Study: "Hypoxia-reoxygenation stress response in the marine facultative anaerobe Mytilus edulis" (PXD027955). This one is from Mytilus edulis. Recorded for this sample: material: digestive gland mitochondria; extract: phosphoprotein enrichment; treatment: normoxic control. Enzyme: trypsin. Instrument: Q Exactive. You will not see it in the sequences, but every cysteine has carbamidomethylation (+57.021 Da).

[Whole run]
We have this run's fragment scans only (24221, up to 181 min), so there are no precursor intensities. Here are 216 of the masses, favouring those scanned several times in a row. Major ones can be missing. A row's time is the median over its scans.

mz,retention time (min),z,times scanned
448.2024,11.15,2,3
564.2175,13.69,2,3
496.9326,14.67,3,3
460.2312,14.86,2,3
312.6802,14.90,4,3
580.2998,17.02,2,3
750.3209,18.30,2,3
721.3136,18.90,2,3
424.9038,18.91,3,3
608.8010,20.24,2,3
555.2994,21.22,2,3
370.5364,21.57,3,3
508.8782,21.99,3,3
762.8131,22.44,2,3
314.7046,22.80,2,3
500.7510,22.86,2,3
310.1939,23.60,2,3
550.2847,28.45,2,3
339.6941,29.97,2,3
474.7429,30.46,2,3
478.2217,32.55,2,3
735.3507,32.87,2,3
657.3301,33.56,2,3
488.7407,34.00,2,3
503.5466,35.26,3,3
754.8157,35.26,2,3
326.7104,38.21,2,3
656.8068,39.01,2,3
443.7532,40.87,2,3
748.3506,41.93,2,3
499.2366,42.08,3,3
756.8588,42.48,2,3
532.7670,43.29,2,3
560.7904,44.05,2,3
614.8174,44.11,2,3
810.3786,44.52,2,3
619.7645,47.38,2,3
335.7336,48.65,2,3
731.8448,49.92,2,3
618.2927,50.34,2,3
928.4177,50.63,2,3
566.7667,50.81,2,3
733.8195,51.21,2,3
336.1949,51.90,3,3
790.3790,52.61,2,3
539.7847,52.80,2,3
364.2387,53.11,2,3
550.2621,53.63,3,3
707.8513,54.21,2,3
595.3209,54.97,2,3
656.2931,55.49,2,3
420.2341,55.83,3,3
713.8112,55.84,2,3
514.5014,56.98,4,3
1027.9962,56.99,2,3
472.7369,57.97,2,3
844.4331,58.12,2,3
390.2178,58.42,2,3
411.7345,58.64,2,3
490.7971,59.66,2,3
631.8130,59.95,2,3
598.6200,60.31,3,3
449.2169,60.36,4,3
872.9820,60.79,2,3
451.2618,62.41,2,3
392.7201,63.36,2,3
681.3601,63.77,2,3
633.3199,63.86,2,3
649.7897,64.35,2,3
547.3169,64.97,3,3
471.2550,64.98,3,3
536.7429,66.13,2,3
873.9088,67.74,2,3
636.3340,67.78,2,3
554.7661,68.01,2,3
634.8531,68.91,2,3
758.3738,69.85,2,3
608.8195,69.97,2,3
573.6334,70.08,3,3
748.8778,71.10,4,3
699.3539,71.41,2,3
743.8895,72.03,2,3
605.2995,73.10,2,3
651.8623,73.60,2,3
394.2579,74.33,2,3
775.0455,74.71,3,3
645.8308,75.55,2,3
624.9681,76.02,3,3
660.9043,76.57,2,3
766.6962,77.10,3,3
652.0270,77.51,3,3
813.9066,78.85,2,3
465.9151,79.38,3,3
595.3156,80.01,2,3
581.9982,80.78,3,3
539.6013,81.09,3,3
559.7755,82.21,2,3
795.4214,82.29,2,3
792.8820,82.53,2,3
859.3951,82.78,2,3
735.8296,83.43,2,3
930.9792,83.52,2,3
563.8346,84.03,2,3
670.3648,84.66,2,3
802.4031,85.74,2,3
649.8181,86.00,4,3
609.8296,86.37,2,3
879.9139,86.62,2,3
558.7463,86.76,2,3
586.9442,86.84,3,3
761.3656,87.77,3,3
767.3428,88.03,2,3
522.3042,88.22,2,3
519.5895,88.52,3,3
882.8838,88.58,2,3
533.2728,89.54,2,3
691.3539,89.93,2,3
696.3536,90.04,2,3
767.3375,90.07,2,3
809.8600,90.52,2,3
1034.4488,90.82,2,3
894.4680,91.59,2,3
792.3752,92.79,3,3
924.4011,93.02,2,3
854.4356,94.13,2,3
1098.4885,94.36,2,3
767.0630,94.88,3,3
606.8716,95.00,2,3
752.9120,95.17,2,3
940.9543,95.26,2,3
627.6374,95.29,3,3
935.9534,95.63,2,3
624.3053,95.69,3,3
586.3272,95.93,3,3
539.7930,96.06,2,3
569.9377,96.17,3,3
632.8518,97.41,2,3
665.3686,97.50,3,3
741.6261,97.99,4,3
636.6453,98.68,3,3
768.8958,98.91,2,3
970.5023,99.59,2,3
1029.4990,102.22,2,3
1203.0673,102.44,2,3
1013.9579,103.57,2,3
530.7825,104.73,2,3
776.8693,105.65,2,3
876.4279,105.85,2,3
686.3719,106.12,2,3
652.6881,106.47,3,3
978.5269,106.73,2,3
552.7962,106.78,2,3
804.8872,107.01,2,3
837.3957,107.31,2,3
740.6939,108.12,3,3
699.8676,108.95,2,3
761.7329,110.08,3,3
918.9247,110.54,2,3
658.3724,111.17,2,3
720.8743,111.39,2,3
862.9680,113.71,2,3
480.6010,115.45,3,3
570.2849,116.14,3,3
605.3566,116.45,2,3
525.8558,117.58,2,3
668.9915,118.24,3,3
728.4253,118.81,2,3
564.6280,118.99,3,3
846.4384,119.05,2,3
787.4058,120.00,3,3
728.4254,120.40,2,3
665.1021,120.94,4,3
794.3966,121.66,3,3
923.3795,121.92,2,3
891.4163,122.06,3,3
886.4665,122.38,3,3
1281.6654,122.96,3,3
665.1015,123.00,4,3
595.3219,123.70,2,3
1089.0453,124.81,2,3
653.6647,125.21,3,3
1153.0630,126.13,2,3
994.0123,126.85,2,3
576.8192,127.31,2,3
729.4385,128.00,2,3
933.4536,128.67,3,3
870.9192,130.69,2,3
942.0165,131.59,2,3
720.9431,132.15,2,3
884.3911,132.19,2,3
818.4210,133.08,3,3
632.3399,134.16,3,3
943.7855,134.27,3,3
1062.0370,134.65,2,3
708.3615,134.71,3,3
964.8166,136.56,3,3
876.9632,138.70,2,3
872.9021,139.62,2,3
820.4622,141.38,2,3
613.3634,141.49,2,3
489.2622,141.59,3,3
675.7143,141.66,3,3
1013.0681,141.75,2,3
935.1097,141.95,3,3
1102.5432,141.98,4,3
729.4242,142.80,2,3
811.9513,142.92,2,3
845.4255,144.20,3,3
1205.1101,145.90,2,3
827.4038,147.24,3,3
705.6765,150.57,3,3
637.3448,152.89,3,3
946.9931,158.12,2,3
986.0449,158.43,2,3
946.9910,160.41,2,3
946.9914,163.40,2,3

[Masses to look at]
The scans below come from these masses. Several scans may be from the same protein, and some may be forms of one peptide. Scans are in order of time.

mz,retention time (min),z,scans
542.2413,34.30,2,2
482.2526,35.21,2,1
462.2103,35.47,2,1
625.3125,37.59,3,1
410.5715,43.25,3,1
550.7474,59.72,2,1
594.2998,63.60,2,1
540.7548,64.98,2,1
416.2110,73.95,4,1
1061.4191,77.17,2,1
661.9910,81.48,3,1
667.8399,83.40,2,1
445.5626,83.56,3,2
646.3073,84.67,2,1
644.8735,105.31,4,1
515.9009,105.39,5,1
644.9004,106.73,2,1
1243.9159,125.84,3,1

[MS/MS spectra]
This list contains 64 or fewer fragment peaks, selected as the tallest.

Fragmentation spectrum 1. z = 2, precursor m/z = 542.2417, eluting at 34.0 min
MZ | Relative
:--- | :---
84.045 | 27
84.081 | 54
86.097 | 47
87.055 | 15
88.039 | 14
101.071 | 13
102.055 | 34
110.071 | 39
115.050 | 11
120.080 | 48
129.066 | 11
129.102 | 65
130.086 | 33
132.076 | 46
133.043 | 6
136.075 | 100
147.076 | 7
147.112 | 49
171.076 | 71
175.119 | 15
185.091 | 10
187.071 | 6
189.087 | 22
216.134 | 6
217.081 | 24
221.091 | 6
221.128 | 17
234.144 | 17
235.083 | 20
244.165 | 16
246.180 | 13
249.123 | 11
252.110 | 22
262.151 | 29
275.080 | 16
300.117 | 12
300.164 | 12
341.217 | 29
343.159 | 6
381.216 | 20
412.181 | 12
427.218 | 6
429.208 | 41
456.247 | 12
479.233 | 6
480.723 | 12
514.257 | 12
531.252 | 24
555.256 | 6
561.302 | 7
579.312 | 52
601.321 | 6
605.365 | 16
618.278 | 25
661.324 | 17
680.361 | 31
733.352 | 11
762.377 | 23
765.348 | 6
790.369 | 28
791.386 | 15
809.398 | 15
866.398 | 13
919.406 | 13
Putative IDs:
#1 NCETPTFSK (confidence 0.99)
Identified fragments: y1+ at 147.112, y2+ at 234.144, y3+ at 381.216, y5+ at 579.312, y6+ at 680.361, y7+ at 809.398, b2+ at 275.080, y1-H2O+ at 129.102, y1-NH3+ at 130.086, y2-H2O+ at 216.134, y5-H2O+ at 561.302, y7-H2O+ at 791.386, a1+ at 87.055, imm. E-H2O at 84.045, imm. K-NH3 at 84.081, imm. E at 102.055, imm. F at 120.080, imm. C(cam) at 133.043

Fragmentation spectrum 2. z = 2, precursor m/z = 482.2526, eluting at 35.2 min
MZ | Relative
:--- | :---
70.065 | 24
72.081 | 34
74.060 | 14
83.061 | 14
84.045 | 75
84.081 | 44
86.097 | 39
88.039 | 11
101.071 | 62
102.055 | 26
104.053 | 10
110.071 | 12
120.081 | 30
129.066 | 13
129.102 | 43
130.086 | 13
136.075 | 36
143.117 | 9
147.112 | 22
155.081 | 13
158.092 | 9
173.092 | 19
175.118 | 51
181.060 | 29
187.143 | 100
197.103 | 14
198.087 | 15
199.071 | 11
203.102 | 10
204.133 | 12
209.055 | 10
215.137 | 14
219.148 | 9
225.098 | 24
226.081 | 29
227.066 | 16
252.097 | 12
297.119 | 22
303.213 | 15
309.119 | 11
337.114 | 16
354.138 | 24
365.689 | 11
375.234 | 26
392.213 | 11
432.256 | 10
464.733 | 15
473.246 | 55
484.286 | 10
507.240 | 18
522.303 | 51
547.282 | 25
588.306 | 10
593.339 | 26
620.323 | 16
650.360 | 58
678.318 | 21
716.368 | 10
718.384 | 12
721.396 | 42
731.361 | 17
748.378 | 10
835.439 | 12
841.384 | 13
Putative IDs:
#1 QNAGAFTVR (confidence 0.99)
Identified fragments: y1+ at 175.118, y3+ at 375.234, y4+ at 522.303, y5+ at 593.339, y6+ at 650.360, y7+ at 721.396, y8+ at 835.439, y1-NH3+ at 158.092, b2-H2O+ at 225.098, b2-NH3+ at 226.081, b3-NH3+ at 297.119, b4-NH3+ at 354.138, a1+ at 101.071, precursor-H2O++ at 473.246, imm. V at 72.081, imm. T at 74.060, imm. Q-NH3 at 84.045, imm. F at 120.081

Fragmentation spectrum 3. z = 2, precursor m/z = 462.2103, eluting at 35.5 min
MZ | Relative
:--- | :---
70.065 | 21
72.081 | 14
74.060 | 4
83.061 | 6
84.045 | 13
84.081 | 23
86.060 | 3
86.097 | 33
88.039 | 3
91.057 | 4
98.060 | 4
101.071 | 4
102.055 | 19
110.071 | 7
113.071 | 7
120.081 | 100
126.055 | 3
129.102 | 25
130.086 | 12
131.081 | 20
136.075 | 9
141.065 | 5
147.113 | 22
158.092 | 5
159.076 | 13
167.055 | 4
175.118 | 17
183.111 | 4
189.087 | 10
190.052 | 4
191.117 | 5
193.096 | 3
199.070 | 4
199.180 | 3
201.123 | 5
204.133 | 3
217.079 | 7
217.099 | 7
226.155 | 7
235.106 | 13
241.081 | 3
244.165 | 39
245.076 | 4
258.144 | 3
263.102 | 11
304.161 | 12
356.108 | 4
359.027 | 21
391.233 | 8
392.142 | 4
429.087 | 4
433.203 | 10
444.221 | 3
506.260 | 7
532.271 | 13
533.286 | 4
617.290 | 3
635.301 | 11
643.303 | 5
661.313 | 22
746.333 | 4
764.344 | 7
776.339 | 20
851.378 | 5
Putative IDs:
#1 FDEVEER (confidence 0.98)
Identified fragments: y1+ at 175.118, y2+ at 304.161, y3+ at 433.203, y4+ at 532.271, y5+ at 661.313, y6+ at 776.339, b2+ at 263.102, b3+ at 392.142, y1-NH3+ at 158.092, y5-H2O+ at 643.303, a2+ at 235.106, imm. V at 72.081, imm. E-H2O at 84.045, imm. D at 88.039, imm. E at 102.055, imm. F at 120.081
Looks chimeric with: ASEEDFPK (2+, m/z 461.71): y1+ at 147.113, b2+ at 159.076, y2+ at 244.165, y3+ at 391.233, y4+ at 506.260, y5+ at 635.301, y6+ at 764.344, y7+ at 851.378

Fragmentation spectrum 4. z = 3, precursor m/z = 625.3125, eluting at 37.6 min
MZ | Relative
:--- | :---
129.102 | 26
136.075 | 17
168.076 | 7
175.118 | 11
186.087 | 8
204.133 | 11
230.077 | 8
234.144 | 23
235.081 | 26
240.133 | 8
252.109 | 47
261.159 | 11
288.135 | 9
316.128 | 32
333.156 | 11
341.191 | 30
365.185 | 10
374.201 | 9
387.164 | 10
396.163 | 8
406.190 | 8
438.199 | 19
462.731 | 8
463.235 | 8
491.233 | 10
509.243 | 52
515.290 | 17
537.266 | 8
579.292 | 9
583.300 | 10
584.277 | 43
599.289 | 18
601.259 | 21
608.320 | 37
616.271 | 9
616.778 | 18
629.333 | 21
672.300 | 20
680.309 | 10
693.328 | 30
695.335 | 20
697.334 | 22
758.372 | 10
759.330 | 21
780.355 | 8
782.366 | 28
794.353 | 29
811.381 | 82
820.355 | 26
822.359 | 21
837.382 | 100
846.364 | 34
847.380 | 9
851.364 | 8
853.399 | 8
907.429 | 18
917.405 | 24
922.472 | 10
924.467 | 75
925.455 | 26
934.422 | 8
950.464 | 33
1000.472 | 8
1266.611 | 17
Putative IDs:
#1 NHGSLVGDGIINNNQHGK (confidence 0.99)
Identified fragments: y2+ at 204.133, y3+ at 341.191, y5+ at 583.300, y6+ at 697.334, y7+ at 811.381, y7++ at 406.190, y8+ at 924.467, y8++ at 462.731, y12+ at 1266.611, b2+ at 252.109, b4+ at 396.163, b5+ at 509.243, b6+ at 608.320, b8+ at 780.355, b9+ at 837.382, b10+ at 950.464, y1-H2O+ at 129.102, y6-NH3+ at 680.309, y7-NH3+ at 794.353, y8-NH3+ at 907.429, b2-NH3+ at 235.081, b5-H2O+ at 491.233, b9-NH3+ at 820.355, b15-H2O++ at 758.372, a10+ at 922.472, internal GDG at 230.077, y8++ M+1 at 463.235

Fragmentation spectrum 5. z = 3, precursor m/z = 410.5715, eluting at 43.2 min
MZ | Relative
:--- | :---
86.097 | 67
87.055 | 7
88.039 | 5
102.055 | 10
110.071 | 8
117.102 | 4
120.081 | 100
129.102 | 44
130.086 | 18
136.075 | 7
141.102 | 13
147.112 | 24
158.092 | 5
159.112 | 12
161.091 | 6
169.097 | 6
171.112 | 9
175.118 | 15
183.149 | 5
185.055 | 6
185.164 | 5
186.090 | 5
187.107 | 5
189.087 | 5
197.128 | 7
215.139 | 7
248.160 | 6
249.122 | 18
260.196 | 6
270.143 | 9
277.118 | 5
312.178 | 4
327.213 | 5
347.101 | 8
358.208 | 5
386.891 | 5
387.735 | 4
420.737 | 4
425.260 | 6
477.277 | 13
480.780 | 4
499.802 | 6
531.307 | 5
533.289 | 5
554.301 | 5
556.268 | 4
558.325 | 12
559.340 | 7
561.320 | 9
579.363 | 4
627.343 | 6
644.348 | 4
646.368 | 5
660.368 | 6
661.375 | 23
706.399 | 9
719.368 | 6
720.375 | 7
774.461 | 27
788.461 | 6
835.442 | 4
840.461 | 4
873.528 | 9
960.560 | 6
Putative IDs:
#1 APTSVLFRPNK (confidence 0.99)
Identified fragments: y1+ at 147.112, y3+ at 358.208, y5+ at 661.375, y6+ at 774.461, y6++ at 387.735, y7+ at 873.528, y8+ at 960.560, y8++ at 480.780, y9++ at 531.307, y10+++ at 386.891, b2+ at 169.097, b3+ at 270.143, y1-H2O+ at 129.102, y1-NH3+ at 130.086, y5-NH3+ at 644.348, b10-H2O++ at 533.289, a2+ at 141.102, internal SV-CO at 159.112, internal TS-CO at 161.091, internal SV at 187.107, internal TS at 189.087, imm. L/I at 86.097, imm. N at 87.055, imm. F at 120.081

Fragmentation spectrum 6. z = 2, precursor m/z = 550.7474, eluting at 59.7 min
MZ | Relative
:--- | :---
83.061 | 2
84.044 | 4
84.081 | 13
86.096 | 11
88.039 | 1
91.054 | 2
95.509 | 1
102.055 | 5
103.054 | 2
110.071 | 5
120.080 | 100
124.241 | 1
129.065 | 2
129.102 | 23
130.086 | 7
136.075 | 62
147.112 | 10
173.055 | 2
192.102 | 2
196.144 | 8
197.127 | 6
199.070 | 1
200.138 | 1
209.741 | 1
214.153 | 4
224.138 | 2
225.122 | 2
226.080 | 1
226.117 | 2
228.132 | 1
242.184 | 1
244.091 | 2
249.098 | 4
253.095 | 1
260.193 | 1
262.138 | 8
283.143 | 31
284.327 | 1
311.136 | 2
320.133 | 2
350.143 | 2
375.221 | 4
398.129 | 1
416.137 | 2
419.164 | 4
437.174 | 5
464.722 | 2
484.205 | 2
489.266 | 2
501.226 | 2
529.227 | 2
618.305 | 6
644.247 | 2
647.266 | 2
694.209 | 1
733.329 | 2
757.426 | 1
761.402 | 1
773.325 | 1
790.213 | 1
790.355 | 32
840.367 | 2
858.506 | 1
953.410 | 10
Putative IDs:
#1 YFNADDDLK (confidence 0.45)
#2 other (confidence 0.55)
Identified fragments: y1+ at 147.112, y2+ at 260.193, y3+ at 375.221, y7+ at 790.355, b2+ at 311.136, y1-H2O+ at 129.102, y1-NH3+ at 130.086, y2-H2O+ at 242.184, y7-NH3+ at 773.325, a2+ at 283.143, internal NADD at 416.137, imm. K-NH3 at 84.081, imm. L/I at 86.096, imm. D at 88.039, imm. F at 120.080, imm. Y at 136.075

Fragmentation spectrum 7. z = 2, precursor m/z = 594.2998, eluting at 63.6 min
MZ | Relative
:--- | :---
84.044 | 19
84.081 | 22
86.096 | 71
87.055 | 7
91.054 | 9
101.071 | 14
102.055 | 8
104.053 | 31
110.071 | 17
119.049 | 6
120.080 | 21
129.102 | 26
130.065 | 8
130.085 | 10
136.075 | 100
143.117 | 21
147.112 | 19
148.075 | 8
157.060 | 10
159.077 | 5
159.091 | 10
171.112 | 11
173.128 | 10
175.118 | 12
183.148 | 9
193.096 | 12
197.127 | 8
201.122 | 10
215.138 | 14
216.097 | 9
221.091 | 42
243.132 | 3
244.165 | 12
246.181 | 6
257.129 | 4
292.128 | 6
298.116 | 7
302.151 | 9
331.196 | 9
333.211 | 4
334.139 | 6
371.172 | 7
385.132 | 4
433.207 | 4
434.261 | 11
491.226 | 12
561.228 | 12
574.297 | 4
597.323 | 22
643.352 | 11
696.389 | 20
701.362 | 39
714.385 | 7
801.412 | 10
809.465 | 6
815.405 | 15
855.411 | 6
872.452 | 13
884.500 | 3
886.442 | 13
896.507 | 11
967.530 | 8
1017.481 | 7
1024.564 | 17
Putative IDs:
#1 GLMANPICSPK (confidence 0.95)
#2 GIMANPICSPK (confidence 0.05)
Mass alone cannot separate the I and L versions.
Identified fragments under the best match: y1+ at 147.112, y2+ at 244.165, y3+ at 331.196, y4+ at 491.226, y6+ at 701.362, y7+ at 815.405, y8+ at 886.442, y9+ at 1017.481, b2+ at 171.112, b3+ at 302.151, y1-H2O+ at 129.102, y1-NH3+ at 130.085, a2+ at 143.117, internal PIC at 371.172, imm. K-NH3 at 84.081, imm. L/I at 86.096, imm. N at 87.055, imm. M at 104.053
Looks chimeric with: YGASLVYTSVK (2+, m/z 594.32): b2+ at 221.091, y2+ at 246.181, b3+ at 292.128, y3+ at 333.211, y4+ at 434.261, y5+ at 597.323, y6+ at 696.389, y8+ at 896.507, y10+ at 1024.564

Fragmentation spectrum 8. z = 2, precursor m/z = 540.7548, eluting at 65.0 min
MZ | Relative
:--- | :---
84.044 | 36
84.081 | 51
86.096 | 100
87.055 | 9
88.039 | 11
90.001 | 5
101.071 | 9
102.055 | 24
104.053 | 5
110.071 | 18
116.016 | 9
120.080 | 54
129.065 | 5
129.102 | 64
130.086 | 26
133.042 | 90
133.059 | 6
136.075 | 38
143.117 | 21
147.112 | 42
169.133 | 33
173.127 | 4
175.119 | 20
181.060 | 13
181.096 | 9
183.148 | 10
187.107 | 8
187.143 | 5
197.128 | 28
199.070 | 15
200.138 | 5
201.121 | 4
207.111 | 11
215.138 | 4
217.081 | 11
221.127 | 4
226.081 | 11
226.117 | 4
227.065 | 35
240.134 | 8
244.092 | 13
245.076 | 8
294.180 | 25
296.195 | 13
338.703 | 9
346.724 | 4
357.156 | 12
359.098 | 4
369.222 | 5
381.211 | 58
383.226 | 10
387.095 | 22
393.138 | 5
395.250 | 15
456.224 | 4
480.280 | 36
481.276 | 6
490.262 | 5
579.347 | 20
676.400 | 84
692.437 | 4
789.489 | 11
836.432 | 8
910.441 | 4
Putative IDs:
#1 EDCPVVSFK (confidence 0.99)
Identified fragments: y1+ at 147.112, y2+ at 294.180, y3+ at 381.211, y4+ at 480.280, y5+ at 579.347, y6+ at 676.400, y6++ at 338.703, y7+ at 836.432, b2+ at 245.076, y1-H2O+ at 129.102, y1-NH3+ at 130.086, b2-H2O+ at 227.065, b3-H2O+ at 387.095, a1+ at 102.055, a2+ at 217.081, internal PVV at 296.195, internal CPV at 357.156, internal PVVS at 383.226, internal CPVV at 456.224, imm. E-H2O at 84.044, imm. K-NH3 at 84.081, imm. D at 88.039, imm. F at 120.080, imm. C(cam) at 133.042

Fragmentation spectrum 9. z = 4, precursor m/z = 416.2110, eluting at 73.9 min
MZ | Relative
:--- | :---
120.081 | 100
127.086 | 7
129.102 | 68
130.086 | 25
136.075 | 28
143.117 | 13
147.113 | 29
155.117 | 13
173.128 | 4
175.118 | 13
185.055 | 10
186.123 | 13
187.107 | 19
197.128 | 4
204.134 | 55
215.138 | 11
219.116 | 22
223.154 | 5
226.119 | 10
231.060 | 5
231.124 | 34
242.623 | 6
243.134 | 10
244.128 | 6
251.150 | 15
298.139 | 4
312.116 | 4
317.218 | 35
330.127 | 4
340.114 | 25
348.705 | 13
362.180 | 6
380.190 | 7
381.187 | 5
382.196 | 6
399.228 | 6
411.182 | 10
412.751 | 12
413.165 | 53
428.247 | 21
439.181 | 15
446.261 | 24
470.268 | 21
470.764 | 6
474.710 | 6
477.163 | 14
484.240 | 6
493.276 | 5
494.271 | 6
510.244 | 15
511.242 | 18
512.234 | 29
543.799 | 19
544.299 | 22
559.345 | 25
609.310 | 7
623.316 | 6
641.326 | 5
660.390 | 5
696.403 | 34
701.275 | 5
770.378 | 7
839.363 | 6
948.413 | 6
Putative IDs:
#1 M[Oxidation]VDDVFDKHIEIGK (confidence 0.99)
Identified fragments: y1+ at 147.113, y2+ at 204.134, y3+ at 317.218, y4+ at 446.261, y5+ at 559.345, y6+ at 696.403, y6++ at 348.705, y7++ at 412.751, y8++ at 470.268, y9++ at 543.799, b4+ at 477.163, y1-H2O+ at 129.102, y1-NH3+ at 130.086, y2-H2O+ at 186.123, y2-NH3+ at 187.107, y4-H2O+ at 428.247, b3-CH4SO+ at 298.139, b4-CH4SO+ at 413.165, b5-CH4SO+ at 512.234, b8-H2O+ at 948.413, b8-H2O++ at 474.710, a2+ at 219.116, internal IE-CO at 215.138, internal HI-CO at 223.154, internal DD at 231.060, internal IE at 243.134, internal DK at 244.128, internal HI at 251.150, internal VDD at 330.127, internal HIE-H2O at 362.180, internal HIE at 380.190, internal DKH at 381.187, internal HIEI at 493.276, internal DKHI at 494.271, imm. F at 120.081, y9++ M+1 at 544.299

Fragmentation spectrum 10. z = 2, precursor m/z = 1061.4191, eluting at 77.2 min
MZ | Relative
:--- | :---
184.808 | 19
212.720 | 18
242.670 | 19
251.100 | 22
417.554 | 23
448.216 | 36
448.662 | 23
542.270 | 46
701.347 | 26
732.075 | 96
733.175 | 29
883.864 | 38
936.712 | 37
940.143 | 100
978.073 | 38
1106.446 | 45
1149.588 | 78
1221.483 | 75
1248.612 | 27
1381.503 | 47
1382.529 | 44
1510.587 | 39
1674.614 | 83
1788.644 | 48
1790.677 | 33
Putative IDs:
#1 GFKDYECDCTSTDFYGR isolated at M+1 (confidence 0.90)
Identified fragments: y4+ at 542.270, y9+ at 1106.446, y10+ at 1221.483, y11+ at 1381.503, y14+ at 1788.644, b4+ at 448.216

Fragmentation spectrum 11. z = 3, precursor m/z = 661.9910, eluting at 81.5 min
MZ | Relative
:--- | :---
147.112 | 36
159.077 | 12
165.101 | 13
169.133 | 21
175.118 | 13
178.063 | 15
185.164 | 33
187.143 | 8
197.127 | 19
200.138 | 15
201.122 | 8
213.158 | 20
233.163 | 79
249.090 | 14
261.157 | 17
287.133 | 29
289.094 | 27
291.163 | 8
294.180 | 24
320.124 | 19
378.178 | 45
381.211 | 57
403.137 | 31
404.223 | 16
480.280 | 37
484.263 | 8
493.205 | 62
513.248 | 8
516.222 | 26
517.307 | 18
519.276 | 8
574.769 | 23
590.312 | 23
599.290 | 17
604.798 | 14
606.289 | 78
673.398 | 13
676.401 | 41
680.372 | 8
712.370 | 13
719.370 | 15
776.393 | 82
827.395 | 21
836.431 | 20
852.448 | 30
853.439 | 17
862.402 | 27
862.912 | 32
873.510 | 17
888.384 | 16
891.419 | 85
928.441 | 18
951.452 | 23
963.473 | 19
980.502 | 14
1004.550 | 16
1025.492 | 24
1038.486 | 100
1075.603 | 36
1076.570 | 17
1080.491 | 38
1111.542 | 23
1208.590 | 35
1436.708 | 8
Compared with scan 8, this peptide measures about 903.46 Da heavier. Recurring here: scan 8's y1+, y2+, y3+, y4+, y6+ and y7+.
Putative IDs:
#1 LFCQNIKEDCPVVSFK (confidence 0.99)
Identified fragments: y1+ at 147.112, y2+ at 294.180, y3+ at 381.211, y4+ at 480.280, y6+ at 676.401, y7+ at 836.431, y8+ at 951.452, y9+ at 1080.491, y10+ at 1208.590, y10++ at 604.798, y14++ at 862.402, b2+ at 261.157, b9++ at 574.769, a2+ at 233.163, internal CQN at 403.137, internal CQNI at 516.222
Looks chimeric with: TGQFDGIIDCAK (2+, m/z 662.81): b2+ at 159.077, b3+ at 287.133, y3+ at 378.178, y4+ at 493.205, y5+ at 606.289, y6+ at 719.370, y7+ at 776.393, y8+ at 891.419, y9+ at 1038.486

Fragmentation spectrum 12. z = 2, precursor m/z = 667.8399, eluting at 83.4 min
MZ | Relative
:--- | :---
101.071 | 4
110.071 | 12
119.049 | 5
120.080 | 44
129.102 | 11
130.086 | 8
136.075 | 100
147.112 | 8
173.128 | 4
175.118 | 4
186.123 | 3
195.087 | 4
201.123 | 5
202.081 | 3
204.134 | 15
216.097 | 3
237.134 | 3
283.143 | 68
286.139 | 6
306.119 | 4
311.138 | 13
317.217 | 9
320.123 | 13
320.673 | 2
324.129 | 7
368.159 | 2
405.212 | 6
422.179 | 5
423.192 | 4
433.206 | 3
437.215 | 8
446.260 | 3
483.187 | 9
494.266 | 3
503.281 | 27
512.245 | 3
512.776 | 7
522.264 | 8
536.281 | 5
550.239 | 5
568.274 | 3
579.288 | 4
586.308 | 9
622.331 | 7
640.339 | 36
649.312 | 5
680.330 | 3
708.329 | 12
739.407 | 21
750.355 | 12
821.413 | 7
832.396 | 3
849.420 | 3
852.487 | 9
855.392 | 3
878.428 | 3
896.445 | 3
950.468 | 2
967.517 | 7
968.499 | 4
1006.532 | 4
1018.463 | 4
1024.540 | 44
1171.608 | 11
Putative IDs:
#1 YFGDIVHGELGK (confidence 0.99)
Identified fragments: y1+ at 147.112, y2+ at 204.134, y3+ at 317.217, y4+ at 446.260, y5+ at 503.281, y6+ at 640.339, y6++ at 320.673, y7+ at 739.407, y8+ at 852.487, y9+ at 967.517, y10+ at 1024.540, y10++ at 512.776, y11+ at 1171.608, y11++ at 586.308, b2+ at 311.138, b3+ at 368.159, b4+ at 483.187, b7+ at 832.396, b9+ at 1018.463, y1-H2O+ at 129.102, y1-NH3+ at 130.086, y2-H2O+ at 186.123, y6-H2O+ at 622.331, y10-H2O+ at 1006.532, a2+ at 283.143, internal HG at 195.087, internal VH at 237.134, internal GDI at 286.139, internal HGE-H2O at 306.119, internal FGD at 320.123, internal HGE at 324.129, internal FGDI at 433.206, internal HGEL at 437.215, imm. H at 110.071, imm. F at 120.080, imm. Y at 136.075

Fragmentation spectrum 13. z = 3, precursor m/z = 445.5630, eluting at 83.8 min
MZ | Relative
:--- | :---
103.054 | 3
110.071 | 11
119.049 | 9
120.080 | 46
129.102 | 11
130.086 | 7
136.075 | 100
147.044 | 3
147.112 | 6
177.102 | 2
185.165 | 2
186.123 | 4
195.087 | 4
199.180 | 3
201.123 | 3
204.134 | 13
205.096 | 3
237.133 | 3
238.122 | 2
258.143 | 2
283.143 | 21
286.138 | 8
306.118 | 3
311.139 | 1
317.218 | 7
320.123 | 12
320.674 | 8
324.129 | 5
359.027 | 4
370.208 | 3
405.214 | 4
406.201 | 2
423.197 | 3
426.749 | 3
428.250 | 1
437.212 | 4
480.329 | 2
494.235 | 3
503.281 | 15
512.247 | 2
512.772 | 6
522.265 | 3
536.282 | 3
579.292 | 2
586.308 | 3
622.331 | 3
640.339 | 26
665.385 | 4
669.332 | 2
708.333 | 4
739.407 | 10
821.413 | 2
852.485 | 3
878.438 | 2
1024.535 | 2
The same neutral mass as scan 12, at another charge and at about the same time. Recurring here: scan 12's y5+, y6+, y6++, y7+, y8+, y10+, y10++ and y11++.
Putative IDs:
#1 YFGDIVHGELGK (confidence 0.99)
Identified fragments: y1+ at 147.112, y2+ at 204.134, y3+ at 317.218, y5+ at 503.281, y6+ at 640.339, y6++ at 320.674, y7+ at 739.407, y7++ at 370.208, y8+ at 852.485, y8++ at 426.749, y10+ at 1024.535, y10++ at 512.772, y11++ at 586.308, b2+ at 311.139, y1-H2O+ at 129.102, y1-NH3+ at 130.086, y2-H2O+ at 186.123, y4-H2O+ at 428.250, y6-H2O+ at 622.331, a2+ at 283.143, internal FG-CO at 177.102, internal HG at 195.087, internal FG at 205.096, internal VH at 237.133, internal GDI at 286.138, internal HGE-H2O at 306.118, internal FGD at 320.123, internal HGE at 324.129, internal VHGE at 423.197, internal HGEL at 437.212, imm. H at 110.071, imm. F at 120.080, imm. Y at 136.075

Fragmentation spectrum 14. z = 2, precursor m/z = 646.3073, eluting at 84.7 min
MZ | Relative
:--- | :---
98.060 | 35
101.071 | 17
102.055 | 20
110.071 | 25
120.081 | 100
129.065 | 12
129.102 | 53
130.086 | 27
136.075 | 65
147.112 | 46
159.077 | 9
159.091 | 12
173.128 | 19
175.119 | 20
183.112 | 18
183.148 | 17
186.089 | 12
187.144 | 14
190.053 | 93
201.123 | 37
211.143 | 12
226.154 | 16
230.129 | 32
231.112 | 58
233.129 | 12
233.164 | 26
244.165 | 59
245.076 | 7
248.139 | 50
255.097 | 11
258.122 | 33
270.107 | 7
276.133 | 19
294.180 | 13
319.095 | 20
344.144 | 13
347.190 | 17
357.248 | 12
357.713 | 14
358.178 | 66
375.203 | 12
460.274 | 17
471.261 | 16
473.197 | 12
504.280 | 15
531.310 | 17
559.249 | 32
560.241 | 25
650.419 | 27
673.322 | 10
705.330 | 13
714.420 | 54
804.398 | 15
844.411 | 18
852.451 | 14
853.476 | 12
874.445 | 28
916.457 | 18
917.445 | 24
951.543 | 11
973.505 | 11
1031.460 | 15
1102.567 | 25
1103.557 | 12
Putative IDs:
#1 [Acetyl]-M[Oxidation]EVDEVALAEK (confidence 0.99)
Identified fragments: y1+ at 147.112, y3+ at 347.190, y4+ at 460.274, y5+ at 531.310, y8+ at 874.445, y9+ at 973.505, y10+ at 1102.567, b1+ at 190.053, b2+ at 319.095, y1-H2O+ at 129.102, y1-NH3+ at 130.086, b2-CH4SO+ at 255.097, imm. E at 102.055

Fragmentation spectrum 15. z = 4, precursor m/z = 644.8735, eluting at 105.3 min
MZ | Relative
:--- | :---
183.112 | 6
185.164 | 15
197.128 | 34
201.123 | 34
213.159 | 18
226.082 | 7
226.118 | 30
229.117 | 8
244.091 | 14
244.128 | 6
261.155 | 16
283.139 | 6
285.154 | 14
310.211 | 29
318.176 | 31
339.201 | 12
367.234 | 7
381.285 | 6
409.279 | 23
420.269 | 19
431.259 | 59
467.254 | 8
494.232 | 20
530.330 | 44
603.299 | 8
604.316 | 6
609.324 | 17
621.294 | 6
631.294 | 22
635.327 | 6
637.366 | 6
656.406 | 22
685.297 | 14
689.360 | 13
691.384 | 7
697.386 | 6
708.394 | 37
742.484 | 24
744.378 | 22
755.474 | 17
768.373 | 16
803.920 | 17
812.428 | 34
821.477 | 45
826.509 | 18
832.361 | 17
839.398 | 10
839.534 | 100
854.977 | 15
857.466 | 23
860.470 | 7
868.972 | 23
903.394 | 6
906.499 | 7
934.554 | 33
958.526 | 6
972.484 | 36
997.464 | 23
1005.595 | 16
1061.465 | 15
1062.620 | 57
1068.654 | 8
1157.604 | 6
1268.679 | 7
Putative IDs:
#1 NELHHLLDKPQLQGIPVLVLGNK isolated at M+1 (confidence 0.99)
Identified fragments: y2+ at 261.155, y3+ at 318.176, y4+ at 431.259, y5+ at 530.330, y7+ at 742.484, y8+ at 839.534, y8++ at 420.269, b2+ at 244.091, b4+ at 494.232, b5+ at 631.294, b6+ at 744.378, b7+ at 857.466, b8+ at 972.484, b14++ at 812.428, b15++ at 868.972, y2-NH3+ at 244.128, b2-H2O+ at 226.082, b14-NH3++ at 803.920, b15-NH3++ at 860.470, b17-NH3++ at 958.526, a5+ at 603.299, internal VL-CO at 185.164, internal PV at 197.128, internal LD-CO at 201.123, internal VL at 213.159, internal PQ at 226.118, internal LD at 229.117, internal LGN at 285.154, internal IPV at 310.211, internal PQL at 339.201, internal GIPV at 367.234, internal PVLV at 409.279, internal PQLQGI at 637.366

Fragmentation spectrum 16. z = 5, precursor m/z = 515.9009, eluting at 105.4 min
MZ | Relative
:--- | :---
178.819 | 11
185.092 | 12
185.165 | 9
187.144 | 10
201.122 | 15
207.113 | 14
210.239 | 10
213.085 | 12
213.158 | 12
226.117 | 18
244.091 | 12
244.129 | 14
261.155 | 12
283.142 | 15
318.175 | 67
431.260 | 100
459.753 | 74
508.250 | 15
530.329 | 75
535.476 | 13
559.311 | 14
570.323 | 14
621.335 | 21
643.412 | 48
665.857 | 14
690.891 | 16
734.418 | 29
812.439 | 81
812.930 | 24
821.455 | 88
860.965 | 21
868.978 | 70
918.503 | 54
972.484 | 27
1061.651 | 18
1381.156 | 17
Putative IDs:
#1 NELHHLLDKPQLQGIPVLVLGNK (confidence 0.90)
Identified fragments: y2+ at 261.155, y3+ at 318.175, y4+ at 431.260, y5+ at 530.329, y6+ at 643.412, b2+ at 244.091, b8+ at 972.484, b14++ at 812.439, b15++ at 868.978, y2-NH3+ at 244.129, internal VL-CO at 185.165, internal VL at 213.158, internal PQ at 226.117

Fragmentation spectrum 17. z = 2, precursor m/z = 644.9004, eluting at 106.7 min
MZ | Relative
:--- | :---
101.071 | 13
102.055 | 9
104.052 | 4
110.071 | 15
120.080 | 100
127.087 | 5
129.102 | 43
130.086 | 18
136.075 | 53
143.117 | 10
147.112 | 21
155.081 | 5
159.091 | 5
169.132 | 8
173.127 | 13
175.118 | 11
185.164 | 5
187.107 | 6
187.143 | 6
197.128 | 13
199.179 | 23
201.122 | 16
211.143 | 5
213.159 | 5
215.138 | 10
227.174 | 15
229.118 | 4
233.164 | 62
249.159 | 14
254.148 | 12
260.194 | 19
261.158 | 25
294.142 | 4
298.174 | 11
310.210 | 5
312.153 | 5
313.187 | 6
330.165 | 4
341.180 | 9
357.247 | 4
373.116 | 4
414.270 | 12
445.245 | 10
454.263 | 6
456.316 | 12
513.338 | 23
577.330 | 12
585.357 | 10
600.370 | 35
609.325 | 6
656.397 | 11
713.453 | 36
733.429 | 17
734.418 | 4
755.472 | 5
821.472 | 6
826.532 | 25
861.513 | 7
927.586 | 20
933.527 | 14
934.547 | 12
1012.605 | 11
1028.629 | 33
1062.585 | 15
Putative IDs:
#1 FLTTLLSGPVIK (confidence 0.99)
Identified fragments: y1+ at 147.112, y2+ at 260.194, y4+ at 456.316, y5+ at 513.338, y6+ at 600.370, y7+ at 713.453, y8+ at 826.532, y9+ at 927.586, y10+ at 1028.629, b2+ at 261.158, y1-H2O+ at 129.102, y1-NH3+ at 130.086, b4-H2O+ at 445.245, a2+ at 233.164, internal GP-CO at 127.087, internal GP at 155.081, internal PV-CO at 169.132, internal LS-CO at 173.127, internal VI-CO at 185.164, internal LT-CO at 187.143, internal PV at 197.128, internal LL-CO at 199.179, internal LS at 201.122, internal VI at 213.159, internal LT at 215.138, internal LL at 227.174, internal GPV at 254.148, internal PVI at 310.210, internal SGPV at 341.180, imm. F at 120.080

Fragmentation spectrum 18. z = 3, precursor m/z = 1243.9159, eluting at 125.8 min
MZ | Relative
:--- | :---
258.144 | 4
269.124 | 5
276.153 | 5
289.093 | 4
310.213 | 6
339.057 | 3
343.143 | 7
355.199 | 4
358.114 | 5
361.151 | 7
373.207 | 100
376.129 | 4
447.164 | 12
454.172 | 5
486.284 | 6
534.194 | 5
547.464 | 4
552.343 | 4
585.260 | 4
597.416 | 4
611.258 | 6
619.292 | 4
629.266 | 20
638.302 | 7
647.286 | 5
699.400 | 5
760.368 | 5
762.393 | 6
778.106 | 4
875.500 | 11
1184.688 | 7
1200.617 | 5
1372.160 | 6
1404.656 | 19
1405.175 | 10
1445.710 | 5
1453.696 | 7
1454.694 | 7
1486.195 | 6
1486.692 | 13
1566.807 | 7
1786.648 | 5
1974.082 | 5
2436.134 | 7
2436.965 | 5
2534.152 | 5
Putative IDs:
#1 ASQCSIIYGQCSEICGVNHSFM[Oxidation]PIVIEFIPEK (confidence 0.90)
Identified fragments: y2+ at 276.153, y3+ at 373.207, y4+ at 486.284, y6+ at 762.393, y7+ at 875.500, y10+ at 1184.688, b4+ at 447.164, b5+ at 534.194, b6+ at 647.286, b7+ at 760.368, y2-H2O+ at 258.144, y3-H2O+ at 355.199, b3-H2O+ at 269.124, b6-H2O+ at 629.266, internal QC at 289.093, internal PIV at 310.213, internal CSI-H2O at 343.143, internal SQC-H2O at 358.114, internal CSI at 361.151, internal SQC at 376.129, internal PIVIEF at 699.400

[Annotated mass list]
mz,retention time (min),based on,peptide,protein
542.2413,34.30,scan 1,NCETPTFSK,prostaglandin-endoperoxide synthase (A0A8S3Q8R8)
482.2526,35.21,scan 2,QNAGAFTVR,prostaglandin-endoperoxide synthase (A0A8S3Q8R8)
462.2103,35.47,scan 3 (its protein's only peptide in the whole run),FDEVEER,Uncharacterized protein (A0A8S3UN10) (rests on one peptide)
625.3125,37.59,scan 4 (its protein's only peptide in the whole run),NHGSLVGDGIINNNQHGK,C1q domain-containing protein (A0A8S3UY25) (rests on one peptide)
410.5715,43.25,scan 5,APTSVLFRPNK,Heat shock 70 kDa protein 12A (A0A8S3QB39)
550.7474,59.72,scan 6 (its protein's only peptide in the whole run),YFNADDDLK (only a guess),"Uncharacterized protein (A0A8S3R9M2), if the peptide is right (rests on one peptide)"
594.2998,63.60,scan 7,GLMANPICSPK,prostaglandin-endoperoxide synthase (A0A8S3Q8R8)
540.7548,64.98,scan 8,EDCPVVSFK,prostaglandin-endoperoxide synthase (A0A8S3Q8R8)
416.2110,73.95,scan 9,M[Oxidation]VDDVFDKHIEIGK,Heat shock 70 kDa protein 12A (A0A8S3QB39)
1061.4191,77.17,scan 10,GFKDYECDCTSTDFYGR isolated at M+1,prostaglandin-endoperoxide synthase (A0A8S3Q8R8)
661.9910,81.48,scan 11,LFCQNIKEDCPVVSFK,prostaglandin-endoperoxide synthase (A0A8S3Q8R8)
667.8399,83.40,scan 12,YFGDIVHGELGK,COII
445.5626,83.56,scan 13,YFGDIVHGELGK,COII
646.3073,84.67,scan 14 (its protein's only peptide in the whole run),[Acetyl]-M[Oxidation]EVDEVALAEK,40S ribosomal protein S15 (Q2XSC2) (rests on one peptide)
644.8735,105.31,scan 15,NELHHLLDKPQLQGIPVLVLGNK isolated at M+1,ARL8 (A0A8S3RLN9)
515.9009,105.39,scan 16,NELHHLLDKPQLQGIPVLVLGNK,ARL8 (A0A8S3RLN9)
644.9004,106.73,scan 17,FLTTLLSGPVIK,Heat shock 70 kDa protein 12A (A0A8S3QB39)
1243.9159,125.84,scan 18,ASQCSIIYGQCSEICGVNHSFM[Oxidation]PIVIEFIPEK,COII

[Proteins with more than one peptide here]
- Scans 1, 2, 7, 8, 10 and 11: 6 peptides of prostaglandin-endoperoxide synthase (MEDL_6265, A0A8S3Q8R8). These scans cover residues 63-88, 415-423, 518-528 and 552-567 of its 585 residues.
- Scans 5, 9 and 17: 3 peptides of Heat shock 70 kDa protein 12A (MEDL_8424, A0A8S3QB39). These scans cover residues 141-151, 362-373 and 496-509 of its 599 residues.
- Scans 12, 13 and 18: 2 peptides of Cytochrome c oxidase subunit 2 (COII, Q00227). These scans cover residues 8-19 and 201-232 of its 242 residues.